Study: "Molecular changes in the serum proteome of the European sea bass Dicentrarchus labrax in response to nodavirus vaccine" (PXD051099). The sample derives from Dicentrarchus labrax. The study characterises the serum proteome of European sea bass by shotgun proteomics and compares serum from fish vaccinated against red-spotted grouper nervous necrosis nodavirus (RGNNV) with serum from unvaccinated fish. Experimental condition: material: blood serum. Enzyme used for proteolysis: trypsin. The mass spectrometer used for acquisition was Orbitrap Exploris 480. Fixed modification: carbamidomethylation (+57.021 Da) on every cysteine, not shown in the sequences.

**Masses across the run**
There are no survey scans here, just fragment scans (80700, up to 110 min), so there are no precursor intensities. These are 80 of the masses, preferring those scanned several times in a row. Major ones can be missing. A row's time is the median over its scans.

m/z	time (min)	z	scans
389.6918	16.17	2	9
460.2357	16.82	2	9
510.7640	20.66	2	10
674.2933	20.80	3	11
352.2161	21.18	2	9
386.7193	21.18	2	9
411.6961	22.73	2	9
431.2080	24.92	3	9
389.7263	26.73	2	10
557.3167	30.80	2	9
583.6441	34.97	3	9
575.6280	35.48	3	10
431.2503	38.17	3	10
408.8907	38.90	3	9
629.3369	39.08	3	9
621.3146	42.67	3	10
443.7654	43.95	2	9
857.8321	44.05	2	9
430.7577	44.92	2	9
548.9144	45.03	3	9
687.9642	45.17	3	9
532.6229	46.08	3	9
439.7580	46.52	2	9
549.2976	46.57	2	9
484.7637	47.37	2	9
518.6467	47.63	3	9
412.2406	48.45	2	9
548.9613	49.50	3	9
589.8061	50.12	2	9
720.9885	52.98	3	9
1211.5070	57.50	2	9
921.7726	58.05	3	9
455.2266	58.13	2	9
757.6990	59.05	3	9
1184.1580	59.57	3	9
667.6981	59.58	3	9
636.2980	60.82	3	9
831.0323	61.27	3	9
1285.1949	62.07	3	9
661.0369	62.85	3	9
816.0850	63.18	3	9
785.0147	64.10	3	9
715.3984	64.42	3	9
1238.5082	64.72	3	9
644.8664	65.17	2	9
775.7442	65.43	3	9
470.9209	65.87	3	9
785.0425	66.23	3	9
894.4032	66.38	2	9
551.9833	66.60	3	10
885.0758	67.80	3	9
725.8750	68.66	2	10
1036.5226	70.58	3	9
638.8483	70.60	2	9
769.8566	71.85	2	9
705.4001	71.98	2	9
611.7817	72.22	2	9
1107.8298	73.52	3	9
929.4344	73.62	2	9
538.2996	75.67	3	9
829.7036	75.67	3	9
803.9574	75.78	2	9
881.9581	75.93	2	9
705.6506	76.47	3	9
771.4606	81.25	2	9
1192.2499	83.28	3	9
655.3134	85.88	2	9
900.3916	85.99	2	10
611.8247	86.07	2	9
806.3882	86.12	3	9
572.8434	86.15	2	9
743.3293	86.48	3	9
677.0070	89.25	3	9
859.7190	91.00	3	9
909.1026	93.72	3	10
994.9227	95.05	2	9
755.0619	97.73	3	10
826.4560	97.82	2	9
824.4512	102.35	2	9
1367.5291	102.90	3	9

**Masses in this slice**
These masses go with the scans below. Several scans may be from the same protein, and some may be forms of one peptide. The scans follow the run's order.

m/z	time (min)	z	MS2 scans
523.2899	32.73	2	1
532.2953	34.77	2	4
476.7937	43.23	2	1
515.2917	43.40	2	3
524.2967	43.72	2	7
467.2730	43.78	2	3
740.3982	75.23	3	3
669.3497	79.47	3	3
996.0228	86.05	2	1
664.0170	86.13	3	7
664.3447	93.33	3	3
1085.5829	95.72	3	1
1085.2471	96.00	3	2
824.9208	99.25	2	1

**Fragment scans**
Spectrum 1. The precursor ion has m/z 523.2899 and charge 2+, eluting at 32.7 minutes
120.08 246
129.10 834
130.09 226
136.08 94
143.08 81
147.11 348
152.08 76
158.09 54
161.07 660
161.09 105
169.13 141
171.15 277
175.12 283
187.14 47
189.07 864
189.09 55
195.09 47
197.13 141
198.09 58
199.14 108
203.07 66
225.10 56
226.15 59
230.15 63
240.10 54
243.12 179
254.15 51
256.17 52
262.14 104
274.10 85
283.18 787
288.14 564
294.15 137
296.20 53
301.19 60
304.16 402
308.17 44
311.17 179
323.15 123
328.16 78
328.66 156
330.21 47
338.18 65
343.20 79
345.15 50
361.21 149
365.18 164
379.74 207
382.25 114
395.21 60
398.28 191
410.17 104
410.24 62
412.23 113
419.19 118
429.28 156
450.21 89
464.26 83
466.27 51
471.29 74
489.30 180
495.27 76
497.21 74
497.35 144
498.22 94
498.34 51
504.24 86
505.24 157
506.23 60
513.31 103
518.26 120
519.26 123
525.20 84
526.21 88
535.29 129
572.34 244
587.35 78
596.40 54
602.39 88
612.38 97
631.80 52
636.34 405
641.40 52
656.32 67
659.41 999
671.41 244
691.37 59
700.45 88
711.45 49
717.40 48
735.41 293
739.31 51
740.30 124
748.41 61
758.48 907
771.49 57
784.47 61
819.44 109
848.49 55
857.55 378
Top candidate: GGT(-18.01)LVTAVAM(+15.99)K, probability 40%
Source protein: Complement component C9 (A0A8C4F532), if the peptide is right
Fragment annotation: 147.11 -> y1; 294.15 -> y2; 365.18 -> y3; 464.26 -> y4; 535.29 -> y5; 636.34 -> y6; 735.41 -> y7; 848.49 -> y8; 466.27 -> y9^2+; 198.09 -> b3; 311.17 -> b4; 410.24 -> b5; 129.10 -> y1-H2O; 130.09 -> y1-NH3; 230.15 -> y2-CH4SO; 301.19 -> y3-CH4SO; 471.29 -> y5-CH4SO; 518.26 -> y5-NH3; 572.34 -> y6-CH4SO; 671.41 -> y7-CH4SO; 717.40 -> y7-H2O; 283.18 -> a4; 382.25 -> a5

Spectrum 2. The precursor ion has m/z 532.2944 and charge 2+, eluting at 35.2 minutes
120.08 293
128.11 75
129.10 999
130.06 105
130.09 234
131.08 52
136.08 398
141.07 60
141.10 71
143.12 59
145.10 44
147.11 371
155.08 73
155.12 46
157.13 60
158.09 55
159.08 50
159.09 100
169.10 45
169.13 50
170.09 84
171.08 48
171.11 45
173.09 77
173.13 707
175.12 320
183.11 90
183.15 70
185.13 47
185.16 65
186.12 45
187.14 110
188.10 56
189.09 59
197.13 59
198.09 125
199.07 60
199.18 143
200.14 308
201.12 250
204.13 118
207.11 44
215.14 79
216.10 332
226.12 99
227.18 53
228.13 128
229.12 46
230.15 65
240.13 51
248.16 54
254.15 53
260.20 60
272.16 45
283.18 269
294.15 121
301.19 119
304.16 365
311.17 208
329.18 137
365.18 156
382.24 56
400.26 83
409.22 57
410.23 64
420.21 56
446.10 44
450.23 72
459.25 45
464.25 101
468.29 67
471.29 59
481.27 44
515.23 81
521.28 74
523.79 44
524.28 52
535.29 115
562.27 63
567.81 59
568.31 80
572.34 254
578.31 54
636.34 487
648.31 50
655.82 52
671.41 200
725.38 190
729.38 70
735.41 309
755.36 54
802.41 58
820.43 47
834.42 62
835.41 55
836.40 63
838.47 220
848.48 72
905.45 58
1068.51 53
Top candidate: GGTLVTAVAM(+15.99)K, probability 99%
Source protein: Complement component C9 (A0A8C4F532)
Fragment annotation: 147.11 -> y1; 294.15 -> y2; 365.18 -> y3; 464.25 -> y4; 535.29 -> y5; 636.34 -> y6; 735.41 -> y7; 848.48 -> y8; 216.10 -> b3; 329.18 -> b4; 129.10 -> y1-H2O; 130.09 -> y1-NH3; 230.15 -> y2-CH4SO; 400.26 -> y4-CH4SO; 471.29 -> y5-CH4SO; 572.34 -> y6-CH4SO; 671.41 -> y7-CH4SO; 198.09 -> b3-H2O; 311.17 -> b4-H2O; 410.23 -> b5-H2O; 188.10 -> a3; 301.19 -> a4; 254.15 -> internal-GTL-H2O; 272.16 -> internal-GTL

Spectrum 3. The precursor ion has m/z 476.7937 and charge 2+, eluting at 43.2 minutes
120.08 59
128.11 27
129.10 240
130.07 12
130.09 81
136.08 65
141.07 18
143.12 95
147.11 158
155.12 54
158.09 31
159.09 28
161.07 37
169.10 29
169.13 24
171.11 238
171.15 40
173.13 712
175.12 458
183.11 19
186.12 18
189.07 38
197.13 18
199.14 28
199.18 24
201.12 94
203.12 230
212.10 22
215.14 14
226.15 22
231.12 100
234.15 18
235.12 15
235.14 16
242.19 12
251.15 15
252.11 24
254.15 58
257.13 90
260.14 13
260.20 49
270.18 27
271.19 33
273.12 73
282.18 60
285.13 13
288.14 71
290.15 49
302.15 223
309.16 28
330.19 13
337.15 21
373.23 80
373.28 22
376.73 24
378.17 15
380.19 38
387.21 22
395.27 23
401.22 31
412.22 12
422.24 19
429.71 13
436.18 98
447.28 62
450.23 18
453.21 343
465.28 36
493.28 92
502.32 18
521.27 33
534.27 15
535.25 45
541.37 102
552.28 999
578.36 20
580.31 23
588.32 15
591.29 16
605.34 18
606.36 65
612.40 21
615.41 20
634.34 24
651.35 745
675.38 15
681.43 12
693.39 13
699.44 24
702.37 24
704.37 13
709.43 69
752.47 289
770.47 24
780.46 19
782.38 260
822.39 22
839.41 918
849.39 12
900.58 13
Top candidate: SIAS(-18.01)APALIK, probability 20%; or S(-18.01)IASAPALIK, probability 5%
These differ only in where the modification sits.
Source protein: Complement component C9 (A0A8C4F532), if the peptide is right
Fragment annotation under the best match: 147.11 -> y1; 260.20 -> y2; 373.28 -> y3; 541.37 -> y5; 271.19 -> y5^2+; 612.40 -> y6; 681.43 -> y7; 752.47 -> y8; 376.73 -> y8^2+; 201.12 -> b2; 412.22 -> b5; 580.31 -> b7; 693.39 -> b8; 129.10 -> y1-H2O; 130.09 -> y1-NH3; 242.19 -> y2-H2O; 183.11 -> b2-H2O; 254.15 -> b3-H2O; 675.38 -> b8-H2O; 173.13 -> a2

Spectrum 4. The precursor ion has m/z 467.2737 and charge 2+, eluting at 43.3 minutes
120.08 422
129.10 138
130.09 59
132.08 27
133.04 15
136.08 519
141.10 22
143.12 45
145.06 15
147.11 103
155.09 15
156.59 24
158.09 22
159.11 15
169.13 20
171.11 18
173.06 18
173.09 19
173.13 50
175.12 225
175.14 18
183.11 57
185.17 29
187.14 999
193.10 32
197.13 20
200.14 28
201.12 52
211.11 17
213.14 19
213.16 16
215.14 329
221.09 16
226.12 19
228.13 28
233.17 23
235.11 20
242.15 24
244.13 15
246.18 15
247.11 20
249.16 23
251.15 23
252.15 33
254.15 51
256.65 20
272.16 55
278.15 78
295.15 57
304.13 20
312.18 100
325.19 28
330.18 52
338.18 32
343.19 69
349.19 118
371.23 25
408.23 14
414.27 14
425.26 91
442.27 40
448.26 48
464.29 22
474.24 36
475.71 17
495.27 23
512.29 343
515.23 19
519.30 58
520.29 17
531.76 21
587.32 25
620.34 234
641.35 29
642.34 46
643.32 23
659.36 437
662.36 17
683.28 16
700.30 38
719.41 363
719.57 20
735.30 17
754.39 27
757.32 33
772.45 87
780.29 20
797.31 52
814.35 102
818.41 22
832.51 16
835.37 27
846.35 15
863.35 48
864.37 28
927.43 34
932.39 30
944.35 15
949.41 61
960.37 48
Top candidate: TLVTAVAMK, probability 99%
Source protein: Complement component C9 (A0A8C4F532)
Fragment annotation: 147.11 -> y1; 278.15 -> y2; 349.19 -> y3; 448.26 -> y4; 519.30 -> y5; 620.34 -> y6; 719.41 -> y7; 832.51 -> y8; 215.14 -> b2; 129.10 -> y1-H2O; 130.09 -> y1-NH3; 408.23 -> y8-NH3^2+; 197.13 -> b2-H2O; 187.14 -> a2; 242.15 -> internal-AVA; 254.15 -> internal-VTA-H2O; 272.16 -> internal-VTA; 343.19 -> internal-TAVA; 371.23 -> internal-VTAV

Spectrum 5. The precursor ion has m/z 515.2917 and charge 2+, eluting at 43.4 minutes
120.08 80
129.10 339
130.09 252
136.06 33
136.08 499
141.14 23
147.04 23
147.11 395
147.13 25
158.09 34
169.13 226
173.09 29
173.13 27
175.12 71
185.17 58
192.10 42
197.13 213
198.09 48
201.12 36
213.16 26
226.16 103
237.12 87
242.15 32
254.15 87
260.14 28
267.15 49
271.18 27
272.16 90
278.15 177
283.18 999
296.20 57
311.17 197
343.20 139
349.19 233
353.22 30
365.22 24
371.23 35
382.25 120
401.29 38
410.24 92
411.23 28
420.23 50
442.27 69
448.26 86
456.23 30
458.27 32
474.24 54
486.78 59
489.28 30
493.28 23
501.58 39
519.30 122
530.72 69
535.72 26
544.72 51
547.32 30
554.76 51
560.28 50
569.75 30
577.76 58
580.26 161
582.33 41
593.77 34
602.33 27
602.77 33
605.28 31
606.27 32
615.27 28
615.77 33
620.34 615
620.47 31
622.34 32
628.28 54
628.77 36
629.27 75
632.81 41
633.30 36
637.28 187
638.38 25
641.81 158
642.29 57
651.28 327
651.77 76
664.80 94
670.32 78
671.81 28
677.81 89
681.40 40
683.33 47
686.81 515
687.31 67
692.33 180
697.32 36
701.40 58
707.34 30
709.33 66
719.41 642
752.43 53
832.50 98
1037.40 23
Compared with scan 4, this peptide measures about 96.04 Da heavier. The peaks in common include that scan's y1, y2, y3, y4, y5, y6, y7 and y8. Moved by the same mass: that scan's b2 to 311.17 (b4 here).
Top candidate: GGT(-18.01)LVTAVAMK, probability 90%
Source protein: Complement component C9 (A0A8C4F532)
Fragment annotation: 147.11 -> y1; 278.15 -> y2; 349.19 -> y3; 448.26 -> y4; 519.30 -> y5; 620.34 -> y6; 719.41 -> y7; 832.50 -> y8; 458.27 -> y9^2+; 486.78 -> y10^2+; 198.09 -> b3; 311.17 -> b4; 410.24 -> b5; 582.33 -> b7; 681.40 -> b8; 752.43 -> b9; 129.10 -> y1-H2O; 130.09 -> y1-NH3; 260.14 -> y2-H2O; 602.33 -> y6-H2O; 701.40 -> y7-H2O; 493.28 -> b6-H2O; 283.18 -> a4; 382.25 -> a5; 242.15 -> internal-AVA; 254.15 -> internal-GT(-18.01)L; 272.16 -> internal-VTA; 296.20 -> internal-T(-18.01)LV; 343.20 -> internal-TAVA; 353.22 -> internal-GT(-18.01)LV; 371.23 -> internal-VTAV

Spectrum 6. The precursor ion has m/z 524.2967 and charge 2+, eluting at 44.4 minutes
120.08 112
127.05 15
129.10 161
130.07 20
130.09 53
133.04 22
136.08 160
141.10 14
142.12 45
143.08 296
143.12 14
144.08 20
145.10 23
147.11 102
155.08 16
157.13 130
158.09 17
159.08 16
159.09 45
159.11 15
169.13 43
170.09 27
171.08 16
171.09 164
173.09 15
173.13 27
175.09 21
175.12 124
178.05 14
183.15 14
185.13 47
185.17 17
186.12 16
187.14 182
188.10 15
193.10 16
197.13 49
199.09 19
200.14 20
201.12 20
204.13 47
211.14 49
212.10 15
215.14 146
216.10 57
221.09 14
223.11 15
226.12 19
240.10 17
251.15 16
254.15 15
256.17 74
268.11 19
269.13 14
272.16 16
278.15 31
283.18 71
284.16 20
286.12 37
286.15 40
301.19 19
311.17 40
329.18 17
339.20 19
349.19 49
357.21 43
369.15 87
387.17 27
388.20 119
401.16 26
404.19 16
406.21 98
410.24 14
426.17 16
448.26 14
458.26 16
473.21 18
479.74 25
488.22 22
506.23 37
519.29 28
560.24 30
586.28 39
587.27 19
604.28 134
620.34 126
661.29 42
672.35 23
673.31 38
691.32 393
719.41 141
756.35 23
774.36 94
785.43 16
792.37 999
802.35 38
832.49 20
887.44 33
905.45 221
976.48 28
Compared with scan 2, the neutral mass is about 16.00 Da lighter. The peaks in common include that scan's b3, b4 and y1. Moved by the same mass: that scan's y2 to 278.15, y3 to 349.19, y4 to 448.26, y5 to 519.29, y6 to 620.34.
Top candidate: GGTLVTAVAMK, probability 90%
Source protein: Complement component C9 (A0A8C4F532)
Fragment annotation: 147.11 -> y1; 278.15 -> y2; 349.19 -> y3; 448.26 -> y4; 519.29 -> y5; 620.34 -> y6; 719.41 -> y7; 832.49 -> y8; 216.10 -> b3; 329.18 -> b4; 129.10 -> y1-H2O; 130.09 -> y1-NH3; 458.26 -> y9-H2O^2+; 311.17 -> b4-H2O; 410.24 -> b5-H2O; 188.10 -> a3; 301.19 -> a4

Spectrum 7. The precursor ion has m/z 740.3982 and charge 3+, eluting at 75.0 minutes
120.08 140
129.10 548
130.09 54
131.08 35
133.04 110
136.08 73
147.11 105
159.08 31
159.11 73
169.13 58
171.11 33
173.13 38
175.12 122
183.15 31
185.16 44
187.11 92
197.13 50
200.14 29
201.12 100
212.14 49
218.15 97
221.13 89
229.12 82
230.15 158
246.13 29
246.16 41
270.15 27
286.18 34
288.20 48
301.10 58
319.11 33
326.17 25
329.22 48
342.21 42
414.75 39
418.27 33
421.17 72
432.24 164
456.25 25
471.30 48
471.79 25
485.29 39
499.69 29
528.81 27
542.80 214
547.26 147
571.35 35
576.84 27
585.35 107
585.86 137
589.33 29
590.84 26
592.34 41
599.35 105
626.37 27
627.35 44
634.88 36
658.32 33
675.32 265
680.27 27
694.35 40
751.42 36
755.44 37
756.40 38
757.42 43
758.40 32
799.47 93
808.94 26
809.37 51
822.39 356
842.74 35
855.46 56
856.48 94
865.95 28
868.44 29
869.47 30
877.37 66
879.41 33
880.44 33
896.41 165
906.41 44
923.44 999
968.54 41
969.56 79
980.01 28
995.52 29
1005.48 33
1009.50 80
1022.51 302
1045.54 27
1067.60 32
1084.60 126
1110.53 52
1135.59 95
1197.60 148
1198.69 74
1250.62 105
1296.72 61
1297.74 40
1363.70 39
Top candidate: TKVNKEGVLDLVTFQDWAR, probability 99%
Source protein: Complement component C9 (A0A8C4F532)
Fragment annotation: 175.12 -> y1; 246.16 -> y2; 432.24 -> y3; 547.26 -> y4; 675.32 -> y5; 822.39 -> y6; 923.44 -> y7; 1022.51 -> y8; 1135.59 -> y9; 1250.62 -> y10; 1363.70 -> y11; 995.52 -> y17^2+; 230.15 -> b2; 329.22 -> b3; 571.35 -> b5; 286.18 -> b5^2+; 757.42 -> b7; 856.48 -> b8; 969.56 -> b9; 485.29 -> b9^2+; 1084.60 -> b10; 542.80 -> b10^2+; 599.35 -> b11^2+; 906.41 -> y7-NH3; 1005.48 -> y8-NH3; 212.14 -> b2-H2O; 590.84 -> b11-NH3^2+; 173.13 -> internal-VT-CO; 201.12 -> internal-VT; 229.12 -> internal-LD; 120.08 -> F immonium

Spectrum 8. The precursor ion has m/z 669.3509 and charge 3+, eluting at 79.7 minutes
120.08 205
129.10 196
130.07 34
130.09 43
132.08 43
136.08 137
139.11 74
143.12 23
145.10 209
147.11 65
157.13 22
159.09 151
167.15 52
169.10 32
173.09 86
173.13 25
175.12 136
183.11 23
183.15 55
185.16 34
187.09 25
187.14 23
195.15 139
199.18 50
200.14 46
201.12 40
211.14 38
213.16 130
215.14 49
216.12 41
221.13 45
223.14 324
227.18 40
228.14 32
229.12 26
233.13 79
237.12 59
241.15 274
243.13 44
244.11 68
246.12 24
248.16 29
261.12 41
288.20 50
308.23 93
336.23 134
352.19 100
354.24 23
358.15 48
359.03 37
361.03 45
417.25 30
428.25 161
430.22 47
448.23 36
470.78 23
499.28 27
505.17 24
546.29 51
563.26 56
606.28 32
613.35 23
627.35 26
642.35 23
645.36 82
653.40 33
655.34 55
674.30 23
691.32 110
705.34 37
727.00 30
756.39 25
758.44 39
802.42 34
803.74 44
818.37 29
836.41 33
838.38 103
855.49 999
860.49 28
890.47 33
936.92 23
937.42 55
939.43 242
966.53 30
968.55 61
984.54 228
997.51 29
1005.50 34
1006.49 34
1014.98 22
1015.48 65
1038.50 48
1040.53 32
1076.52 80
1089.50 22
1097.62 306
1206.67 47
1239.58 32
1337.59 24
Top candidate: VNKEGVLDLVTFQDW(+15.99)AR, probability 75%
Source protein: Complement component C9 (A0A8C4F532), if the peptide is right
Fragment annotation: 175.12 -> y1; 448.23 -> y3; 563.26 -> y4; 691.32 -> y5; 838.38 -> y6; 939.43 -> y7; 1038.50 -> y8; 968.55 -> b9; 430.22 -> y3-H2O; 120.08 -> F immonium; 159.09 -> W immonium

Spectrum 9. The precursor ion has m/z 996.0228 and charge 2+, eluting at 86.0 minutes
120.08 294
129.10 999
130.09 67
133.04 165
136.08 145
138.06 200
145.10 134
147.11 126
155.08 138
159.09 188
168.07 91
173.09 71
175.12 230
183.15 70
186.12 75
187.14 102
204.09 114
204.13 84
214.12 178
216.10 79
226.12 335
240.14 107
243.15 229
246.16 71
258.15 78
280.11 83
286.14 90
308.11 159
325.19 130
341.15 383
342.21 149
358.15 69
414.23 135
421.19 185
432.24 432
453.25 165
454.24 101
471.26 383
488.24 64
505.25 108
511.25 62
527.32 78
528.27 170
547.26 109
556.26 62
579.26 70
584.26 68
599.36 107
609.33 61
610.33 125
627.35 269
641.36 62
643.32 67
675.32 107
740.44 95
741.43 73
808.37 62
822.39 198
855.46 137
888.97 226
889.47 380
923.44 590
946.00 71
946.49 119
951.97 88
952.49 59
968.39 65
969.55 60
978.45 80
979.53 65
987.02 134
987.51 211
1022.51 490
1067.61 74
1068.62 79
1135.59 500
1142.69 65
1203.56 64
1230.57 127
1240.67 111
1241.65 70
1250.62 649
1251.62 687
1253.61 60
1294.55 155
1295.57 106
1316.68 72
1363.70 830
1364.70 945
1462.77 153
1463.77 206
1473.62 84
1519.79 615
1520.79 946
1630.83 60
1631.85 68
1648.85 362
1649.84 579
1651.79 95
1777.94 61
Top candidate: VNKEGVLDLVTFQDWAR as its M+1 isotope, probability 99%
Source protein: Complement component C9 (A0A8C4F532)
Fragment annotation: 175.12 -> y1; 246.16 -> y2; 432.24 -> y3; 547.26 -> y4; 675.32 -> y5; 822.39 -> y6; 923.44 -> y7; 1022.51 -> y8; 1135.59 -> y9; 1250.62 -> y10; 1363.70 -> y11; 1462.77 -> y12; 1519.79 -> y13; 1648.85 -> y14; 888.97 -> y15^2+; 946.00 -> y16^2+; 214.12 -> b2; 342.21 -> b3; 471.26 -> b4; 528.27 -> b5; 627.35 -> b6; 855.46 -> b8; 1067.61 -> b10; 1630.83 -> y14-H2O; 325.19 -> b3-NH3; 453.25 -> b4-H2O; 454.24 -> b4-NH3; 511.25 -> b5-NH3; 609.33 -> b6-H2O; 610.33 -> b6-NH3; 186.12 -> a2; 599.36 -> a6; 987.02 -> precursor-NH3^2+; 240.14 -> internal-KE-H2O; 243.15 -> internal-NK; 258.15 -> internal-KE; 286.14 -> internal-EGV; 414.23 -> internal-KEGV; 120.08 -> F immonium; 159.09 -> W immonium; 889.47 -> y15^2+ iso1; 987.51 -> precursor-NH3^2+ iso1; 1068.62 -> b10 iso1; 1251.62 -> y10 iso1; 1364.70 -> y11 iso1; 1463.77 -> y12 iso1; 1520.79 -> y13 iso1; 1631.85 -> y14-H2O iso1; 1649.84 -> y14 iso1

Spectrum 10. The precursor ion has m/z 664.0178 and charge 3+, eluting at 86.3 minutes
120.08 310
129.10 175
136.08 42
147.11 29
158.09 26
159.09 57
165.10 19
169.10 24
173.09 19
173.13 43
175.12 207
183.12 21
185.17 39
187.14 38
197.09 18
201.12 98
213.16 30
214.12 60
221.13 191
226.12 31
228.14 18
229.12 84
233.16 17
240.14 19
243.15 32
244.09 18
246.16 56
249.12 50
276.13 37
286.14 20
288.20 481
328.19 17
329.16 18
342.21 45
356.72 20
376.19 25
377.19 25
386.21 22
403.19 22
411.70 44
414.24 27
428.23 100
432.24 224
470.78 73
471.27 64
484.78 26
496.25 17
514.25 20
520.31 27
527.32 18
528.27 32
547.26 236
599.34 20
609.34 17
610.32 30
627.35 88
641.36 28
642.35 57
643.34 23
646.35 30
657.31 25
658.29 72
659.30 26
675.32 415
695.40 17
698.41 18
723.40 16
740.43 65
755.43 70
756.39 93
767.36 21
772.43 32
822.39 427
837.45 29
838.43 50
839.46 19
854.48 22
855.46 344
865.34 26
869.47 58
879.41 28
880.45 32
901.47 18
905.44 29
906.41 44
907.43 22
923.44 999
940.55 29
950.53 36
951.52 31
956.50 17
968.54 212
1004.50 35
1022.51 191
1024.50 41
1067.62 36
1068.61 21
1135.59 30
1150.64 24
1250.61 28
Relative to scan 7, this peptide measures about 229.14 Da lighter. Shared peaks include that scan's y3, y4, y5, y6, y7, y8, y9 and y10. Moved by the same mass, divided by the ion's charge: that scan's b7 to 528.27 (b5 here), b8 to 627.35 (b6 here), b9 to 740.43 (b7 here), b10 to 855.46 (b8 here), b10^2+ to 428.23 (b8^2+ here).
Top candidate: VNKEGVLDLVTFQDWAR, probability 99%
Source protein: Complement component C9 (A0A8C4F532)
Fragment annotation: 175.12 -> y1; 246.16 -> y2; 432.24 -> y3; 547.26 -> y4; 675.32 -> y5; 822.39 -> y6; 411.70 -> y6^2+; 923.44 -> y7; 1022.51 -> y8; 1135.59 -> y9; 1250.61 -> y10; 214.12 -> b2; 528.27 -> b5; 627.35 -> b6; 740.43 -> b7; 855.46 -> b8; 428.23 -> b8^2+; 968.54 -> b9; 484.78 -> b9^2+; 1067.62 -> b10; 158.09 -> y1-NH3; 657.31 -> y5-H2O; 658.29 -> y5-NH3; 329.16 -> y5-H2O^2+; 403.19 -> y6-NH3^2+; 906.41 -> y7-NH3; 1004.50 -> y8-H2O; 880.45 -> y15-NH3^2+; 197.09 -> b2-NH3; 609.34 -> b6-H2O; 610.32 -> b6-NH3; 723.40 -> b7-NH3; 837.45 -> b8-H2O; 838.43 -> b8-NH3; 950.53 -> b9-H2O; 951.52 -> b9-NH3; 1150.64 -> b11-H2O; 940.55 -> a9; 173.13 -> internal-VT-CO; 185.17 -> internal-VL-CO; 201.12 -> internal-VT; 213.16 -> internal-VL; 221.13 -> internal-TF-CO; 229.12 -> internal-LD; 243.15 -> internal-NK; 244.09 -> internal-QD; 249.12 -> internal-TF; 276.13 -> internal-FQ; 286.14 -> internal-EGV; 328.19 -> internal-VLD; 414.24 -> internal-KEGV; 120.08 -> F immonium; 159.09 -> W immonium

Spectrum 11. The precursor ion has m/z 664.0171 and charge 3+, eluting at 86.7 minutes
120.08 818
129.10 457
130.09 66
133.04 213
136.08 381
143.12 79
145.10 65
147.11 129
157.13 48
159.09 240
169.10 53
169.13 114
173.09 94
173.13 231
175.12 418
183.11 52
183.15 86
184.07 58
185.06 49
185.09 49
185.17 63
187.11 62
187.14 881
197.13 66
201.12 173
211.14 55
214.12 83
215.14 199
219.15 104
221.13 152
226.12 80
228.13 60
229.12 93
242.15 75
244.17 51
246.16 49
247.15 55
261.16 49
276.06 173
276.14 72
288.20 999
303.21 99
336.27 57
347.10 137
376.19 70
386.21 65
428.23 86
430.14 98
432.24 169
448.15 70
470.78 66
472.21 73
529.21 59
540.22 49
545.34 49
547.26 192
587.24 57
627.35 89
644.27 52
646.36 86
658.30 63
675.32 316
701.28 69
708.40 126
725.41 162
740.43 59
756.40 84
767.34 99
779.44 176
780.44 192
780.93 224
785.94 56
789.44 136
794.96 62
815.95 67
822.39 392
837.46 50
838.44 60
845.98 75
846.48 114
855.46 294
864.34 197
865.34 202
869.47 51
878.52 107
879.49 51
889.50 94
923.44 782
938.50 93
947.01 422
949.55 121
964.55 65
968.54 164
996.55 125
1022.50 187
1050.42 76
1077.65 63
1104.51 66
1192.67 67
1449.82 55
Same precursor as scan 10 and at about the same time. Shared peaks include that scan's y1, y2, y3, y4, y5, y6, y7 and y8.
Top candidate: VNKEGVLDLVTFQDWAR, probability 99%
Source protein: Complement component C9 (A0A8C4F532)
Fragment annotation: 175.12 -> y1; 246.16 -> y2; 432.24 -> y3; 547.26 -> y4; 675.32 -> y5; 822.39 -> y6; 923.44 -> y7; 1022.50 -> y8; 214.12 -> b2; 627.35 -> b6; 740.43 -> b7; 855.46 -> b8; 428.23 -> b8^2+; 968.54 -> b9; 120.08 -> F immonium; 159.09 -> W immonium

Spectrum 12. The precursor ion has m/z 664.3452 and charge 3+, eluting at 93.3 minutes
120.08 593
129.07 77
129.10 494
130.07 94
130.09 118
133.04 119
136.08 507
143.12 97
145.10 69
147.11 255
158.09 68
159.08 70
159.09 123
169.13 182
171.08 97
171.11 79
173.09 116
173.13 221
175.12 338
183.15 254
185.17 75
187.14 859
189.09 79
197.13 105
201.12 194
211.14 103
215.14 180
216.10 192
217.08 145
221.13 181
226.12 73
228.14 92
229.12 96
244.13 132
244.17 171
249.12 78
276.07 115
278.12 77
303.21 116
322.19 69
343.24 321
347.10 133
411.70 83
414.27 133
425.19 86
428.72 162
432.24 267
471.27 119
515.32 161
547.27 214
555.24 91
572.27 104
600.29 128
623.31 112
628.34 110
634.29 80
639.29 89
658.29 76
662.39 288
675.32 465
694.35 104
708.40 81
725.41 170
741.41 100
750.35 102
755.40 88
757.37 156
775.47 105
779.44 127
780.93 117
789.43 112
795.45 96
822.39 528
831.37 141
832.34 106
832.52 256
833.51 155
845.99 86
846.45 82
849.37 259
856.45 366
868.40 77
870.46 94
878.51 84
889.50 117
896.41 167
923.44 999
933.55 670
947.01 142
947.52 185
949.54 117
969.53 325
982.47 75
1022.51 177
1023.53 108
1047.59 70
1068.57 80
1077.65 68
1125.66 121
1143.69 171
Relative to scan 10, this peptide measures about 0.98 Da heavier. Shared peaks include that scan's y1, y3, y4, y5, y6, y6^2+, y7 and y8. Shifted by that mass, divided by the ion's charge: that scan's b6 to 628.34, b7 to 741.41, b8 to 856.45, b8^2+ to 428.72, b9 to 969.53.
Top candidate: VN(+0.98)KEGVLDLVTFQDWAR, probability 95%
Source protein: Complement component C9 (A0A8C4F532)
Fragment annotation: 175.12 -> y1; 432.24 -> y3; 547.27 -> y4; 675.32 -> y5; 822.39 -> y6; 411.70 -> y6^2+; 923.44 -> y7; 1022.51 -> y8; 628.34 -> b6; 741.41 -> b7; 856.45 -> b8; 428.72 -> b8^2+; 969.53 -> b9; 158.09 -> y1-NH3; 658.29 -> y5-NH3; 120.08 -> F immonium; 159.09 -> W immonium

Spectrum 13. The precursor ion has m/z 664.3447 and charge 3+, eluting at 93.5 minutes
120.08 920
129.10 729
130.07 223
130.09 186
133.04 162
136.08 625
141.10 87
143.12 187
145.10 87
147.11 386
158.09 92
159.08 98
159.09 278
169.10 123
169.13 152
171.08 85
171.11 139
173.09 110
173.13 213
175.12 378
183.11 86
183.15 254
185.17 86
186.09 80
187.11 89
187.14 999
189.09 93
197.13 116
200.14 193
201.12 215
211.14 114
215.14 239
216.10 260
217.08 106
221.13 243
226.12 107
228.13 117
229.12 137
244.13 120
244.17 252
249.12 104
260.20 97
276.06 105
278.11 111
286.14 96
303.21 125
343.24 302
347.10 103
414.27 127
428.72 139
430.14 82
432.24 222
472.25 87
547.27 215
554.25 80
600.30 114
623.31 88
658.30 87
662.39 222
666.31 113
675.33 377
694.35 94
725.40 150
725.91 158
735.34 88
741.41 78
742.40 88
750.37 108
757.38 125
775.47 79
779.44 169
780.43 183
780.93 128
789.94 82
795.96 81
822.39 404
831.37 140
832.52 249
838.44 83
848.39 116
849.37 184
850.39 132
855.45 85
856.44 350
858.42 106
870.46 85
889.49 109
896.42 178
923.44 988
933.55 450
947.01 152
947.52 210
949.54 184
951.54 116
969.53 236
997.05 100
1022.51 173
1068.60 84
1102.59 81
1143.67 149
Same precursor as scan 12 and at about the same time. The peaks in common include that scan's b9, y1, y3, y4, y5, y6, y7 and y8.
Top candidate: VN(+0.98)KEGVLDLVTFQDWAR, probability 95%
Source protein: Complement component C9 (A0A8C4F532)
Fragment annotation: 175.12 -> y1; 432.24 -> y3; 547.27 -> y4; 675.33 -> y5; 822.39 -> y6; 923.44 -> y7; 1022.51 -> y8; 472.25 -> b4; 741.41 -> b7; 856.44 -> b8; 428.72 -> b8^2+; 969.53 -> b9; 1068.60 -> b10; 158.09 -> y1-NH3; 658.30 -> y5-NH3; 838.44 -> b8-H2O; 187.11 -> a2; 286.14 -> internal-EGV; 120.08 -> F immonium; 159.09 -> W immonium

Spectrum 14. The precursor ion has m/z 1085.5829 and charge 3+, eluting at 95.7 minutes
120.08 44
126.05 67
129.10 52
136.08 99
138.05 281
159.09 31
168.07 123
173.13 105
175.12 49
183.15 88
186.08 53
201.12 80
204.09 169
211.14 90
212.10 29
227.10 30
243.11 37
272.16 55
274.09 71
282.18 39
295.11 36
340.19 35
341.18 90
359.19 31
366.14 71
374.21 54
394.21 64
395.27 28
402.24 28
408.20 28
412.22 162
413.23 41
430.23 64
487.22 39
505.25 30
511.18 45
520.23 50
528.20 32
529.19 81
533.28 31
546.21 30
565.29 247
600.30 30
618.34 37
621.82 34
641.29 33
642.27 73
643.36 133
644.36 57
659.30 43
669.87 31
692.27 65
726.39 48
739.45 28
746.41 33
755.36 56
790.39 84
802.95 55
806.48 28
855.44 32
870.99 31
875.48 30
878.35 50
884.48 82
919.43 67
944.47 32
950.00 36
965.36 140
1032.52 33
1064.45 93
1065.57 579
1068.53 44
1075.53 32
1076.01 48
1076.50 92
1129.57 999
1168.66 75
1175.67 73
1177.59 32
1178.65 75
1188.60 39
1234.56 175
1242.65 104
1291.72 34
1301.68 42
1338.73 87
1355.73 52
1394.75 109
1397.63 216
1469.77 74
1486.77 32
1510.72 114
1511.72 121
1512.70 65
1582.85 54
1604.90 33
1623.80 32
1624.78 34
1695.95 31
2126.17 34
Top candidate: SIASAPALIKSEPEPIYMLIPLEM(+15.99)PSANVR as its M+1 isotope, probability 99%
Source protein: Complement component C9 (A0A8C4F532)
Fragment annotation: 175.12 -> y1; 790.39 -> y7; 919.43 -> y8; 1032.52 -> y9; 1129.57 -> y10; 565.29 -> y10^2+; 1242.65 -> y11; 621.82 -> y11^2+; 1355.73 -> y12; 1486.77 -> y13; 201.12 -> b2; 272.16 -> b3; 359.19 -> b4; 430.23 -> b5; 1168.66 -> b12; 1394.75 -> b14; 746.41 -> b15^2+; 1604.90 -> b16; 802.95 -> b16^2+; 884.48 -> b17^2+; 950.00 -> b18^2+; 726.39 -> y7-CH4SO; 855.44 -> y8-CH4SO; 1065.57 -> y10-CH4SO; 533.28 -> y10-CH4SO^2+; 1178.65 -> y11-CH4SO; 341.18 -> b4-H2O; 412.22 -> b5-H2O; 806.48 -> b9-H2O; 875.48 -> b17-H2O^2+; 173.13 -> a2; 402.24 -> a5; 183.15 -> internal-PI-CO; 211.14 -> internal-PI; 227.10 -> internal-EP; 282.18 -> internal-PAL; 295.11 -> internal-YM; 340.19 -> internal-EPI; 374.21 -> internal-PIY; 395.27 -> internal-PALI; 408.20 -> internal-IYM; 487.22 -> internal-PLEM(+15.99); 505.25 -> internal-PIYM; 600.30 -> internal-PEPIY; 136.08 -> Y immonium

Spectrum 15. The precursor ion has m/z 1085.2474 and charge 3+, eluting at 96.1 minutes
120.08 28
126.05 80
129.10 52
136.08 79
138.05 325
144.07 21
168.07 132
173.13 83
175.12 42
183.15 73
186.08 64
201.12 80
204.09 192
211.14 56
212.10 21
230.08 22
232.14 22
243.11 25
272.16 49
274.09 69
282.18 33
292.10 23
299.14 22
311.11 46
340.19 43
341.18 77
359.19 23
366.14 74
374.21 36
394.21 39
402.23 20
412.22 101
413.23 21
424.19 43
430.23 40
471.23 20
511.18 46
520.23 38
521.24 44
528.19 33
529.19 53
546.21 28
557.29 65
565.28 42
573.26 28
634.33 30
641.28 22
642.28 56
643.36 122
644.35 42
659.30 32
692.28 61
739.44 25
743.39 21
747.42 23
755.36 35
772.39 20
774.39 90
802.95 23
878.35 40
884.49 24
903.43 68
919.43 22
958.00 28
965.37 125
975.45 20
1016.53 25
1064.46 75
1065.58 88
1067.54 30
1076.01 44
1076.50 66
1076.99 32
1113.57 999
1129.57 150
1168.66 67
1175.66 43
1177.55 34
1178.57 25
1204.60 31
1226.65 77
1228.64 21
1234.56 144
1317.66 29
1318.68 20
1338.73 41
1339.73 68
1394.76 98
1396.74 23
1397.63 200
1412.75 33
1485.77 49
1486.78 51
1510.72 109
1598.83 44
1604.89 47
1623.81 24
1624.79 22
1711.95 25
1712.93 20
Top candidate: SIASAPALIKSEPEPIYM(+15.99)LIPLEMPSANVR, probability 99%
Source protein: Complement component C9 (A0A8C4F532)
Fragment annotation: 175.12 -> y1; 643.36 -> y6; 774.39 -> y7; 903.43 -> y8; 1113.57 -> y10; 557.29 -> y10^2+; 1226.65 -> y11; 1339.73 -> y12; 1486.78 -> y13; 1412.75 -> y25^2+; 201.12 -> b2; 272.16 -> b3; 359.19 -> b4; 430.23 -> b5; 1168.66 -> b12; 1394.76 -> b14; 1604.89 -> b16; 802.95 -> b16^2+; 884.49 -> b17^2+; 958.00 -> b18^2+; 341.18 -> b4-H2O; 412.22 -> b5-H2O; 173.13 -> a2; 402.23 -> a5; 282.18 -> internal-PAL; 340.19 -> internal-EPI; 374.21 -> internal-PIY; 424.19 -> internal-IYM(+15.99); 471.23 -> internal-PLEM; 521.24 -> internal-PIYM(+15.99); 634.33 -> internal-PIYM(+15.99)L; 136.08 -> Y immonium
Apparently also in the isolation window: QNSTDIIYGLVSWGDQCGR (2+), giving 232.14 -> y2; 243.11 -> b2; 520.23 -> y4; 546.21 -> b5; 659.30 -> b6; 692.28 -> y6; 772.39 -> b7; 878.35 -> y7; 1064.46 -> y9; 1234.56 -> y11; 1397.63 -> y12; 1510.72 -> y13

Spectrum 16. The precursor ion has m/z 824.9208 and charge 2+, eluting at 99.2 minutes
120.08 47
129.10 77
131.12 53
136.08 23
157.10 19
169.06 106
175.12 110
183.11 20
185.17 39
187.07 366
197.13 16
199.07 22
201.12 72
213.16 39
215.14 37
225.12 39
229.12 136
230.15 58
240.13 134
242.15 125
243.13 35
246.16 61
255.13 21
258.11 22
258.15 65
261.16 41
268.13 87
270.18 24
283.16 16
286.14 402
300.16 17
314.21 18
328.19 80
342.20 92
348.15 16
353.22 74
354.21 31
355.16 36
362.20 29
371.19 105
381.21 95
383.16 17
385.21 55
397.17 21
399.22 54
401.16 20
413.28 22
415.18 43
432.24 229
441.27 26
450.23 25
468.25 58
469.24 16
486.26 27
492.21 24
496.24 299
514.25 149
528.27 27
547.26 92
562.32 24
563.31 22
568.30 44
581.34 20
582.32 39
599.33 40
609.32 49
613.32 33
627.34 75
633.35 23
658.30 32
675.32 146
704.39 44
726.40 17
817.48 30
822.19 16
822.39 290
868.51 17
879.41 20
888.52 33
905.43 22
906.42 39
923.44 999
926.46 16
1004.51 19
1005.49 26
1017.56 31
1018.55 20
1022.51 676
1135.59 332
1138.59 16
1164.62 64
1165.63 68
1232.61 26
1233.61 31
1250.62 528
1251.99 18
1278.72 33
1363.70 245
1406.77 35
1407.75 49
Compared with scan 11, this peptide measures about 341.20 Da lighter. Recurring here: that scan's y1, y2, y3, y4, y5, y6, y7 and y8. Shifted by that mass: that scan's b6 to 286.14 (b3 here), b7 to 399.22 (b4 here), b8 to 514.25 (b5 here), b9 to 627.34 (b6 here).
Top candidate: EGVLDLVTFQDWAR, probability 99%
Source protein: Complement component C9 (A0A8C4F532)
Fragment annotation: 175.12 -> y1; 246.16 -> y2; 432.24 -> y3; 547.26 -> y4; 675.32 -> y5; 822.39 -> y6; 923.44 -> y7; 1022.51 -> y8; 1135.59 -> y9; 568.30 -> y9^2+; 1250.62 -> y10; 1363.70 -> y11; 187.07 -> b2; 286.14 -> b3; 399.22 -> b4; 514.25 -> b5; 627.34 -> b6; 726.40 -> b7; 658.30 -> y5-NH3; 905.43 -> y7-H2O; 906.42 -> y7-NH3; 1232.61 -> y10-H2O; 169.06 -> b2-H2O; 268.13 -> b3-H2O; 381.21 -> b4-H2O; 496.24 -> b5-H2O; 609.32 -> b6-H2O; 258.15 -> a3; 486.26 -> a5; 129.10 -> internal-GV-CO; 157.10 -> internal-GV; 183.11 -> internal-VT-H2O; 185.17 -> internal-VL-CO; 201.12 -> internal-VT; 213.16 -> internal-VL; 229.12 -> internal-LD; 270.18 -> internal-GVL; 314.21 -> internal-LVT; 328.19 -> internal-VLD; 342.20 -> internal-LDL; 385.21 -> internal-GVLD; 441.27 -> internal-VLDL; 492.21 -> internal-TFQD; 120.08 -> F immonium; 1233.61 -> y10-H2O iso1
Apparently also in the isolation window: LQEIFEAIAASITKN (2+), giving 242.15 -> b2; 261.16 -> y2; 362.20 -> y3; 562.32 -> y5; 704.39 -> y7; 817.48 -> y8; 888.52 -> y9; 1017.56 -> y10; 1164.62 -> y11

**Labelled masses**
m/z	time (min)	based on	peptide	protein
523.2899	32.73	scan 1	GGT(-18.01)LVTAVAM(+15.99)K (only a guess)	Complement component C9 (A0A8C4F532), if the peptide is right
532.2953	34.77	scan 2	GGTLVTAVAM(+15.99)K	Complement component C9 (A0A8C4F532)
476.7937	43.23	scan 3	SIAS(-18.01)APALIK (only a guess)	Complement component C9 (A0A8C4F532), if the peptide is right
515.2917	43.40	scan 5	GGT(-18.01)LVTAVAMK	Complement component C9 (A0A8C4F532)
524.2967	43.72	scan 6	GGTLVTAVAMK	Complement component C9 (A0A8C4F532)
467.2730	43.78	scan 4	TLVTAVAMK	Complement component C9 (A0A8C4F532)
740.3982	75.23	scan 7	TKVNKEGVLDLVTFQDWAR	Complement component C9 (A0A8C4F532)
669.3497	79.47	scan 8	VNKEGVLDLVTFQDW(+15.99)AR (uncertain)	Complement component C9 (A0A8C4F532), if the peptide is right
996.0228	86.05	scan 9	VNKEGVLDLVTFQDWAR as its M+1 isotope	Complement component C9 (A0A8C4F532)
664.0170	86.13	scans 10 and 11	VNKEGVLDLVTFQDWAR	Complement component C9 (A0A8C4F532)
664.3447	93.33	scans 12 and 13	VN(+0.98)KEGVLDLVTFQDWAR	Complement component C9 (A0A8C4F532)
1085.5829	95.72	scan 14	SIASAPALIKSEPEPIYMLIPLEM(+15.99)PSANVR as its M+1 isotope	Complement component C9 (A0A8C4F532)
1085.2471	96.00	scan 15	SIASAPALIKSEPEPIYM(+15.99)LIPLEMPSANVR	Complement component C9 (A0A8C4F532)
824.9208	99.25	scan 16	EGVLDLVTFQDWAR	Complement component C9 (A0A8C4F532)

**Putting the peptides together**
- Scans 2, 4, 5, 6, 7, 9, 10, 11, 12, 13, 14, 15 and 16: 6 peptides of Complement component C9 (A0A8C4F532). These scans cover residues 483-542 of its 654 residues. Scans 1, 3 and 8 may belong here too.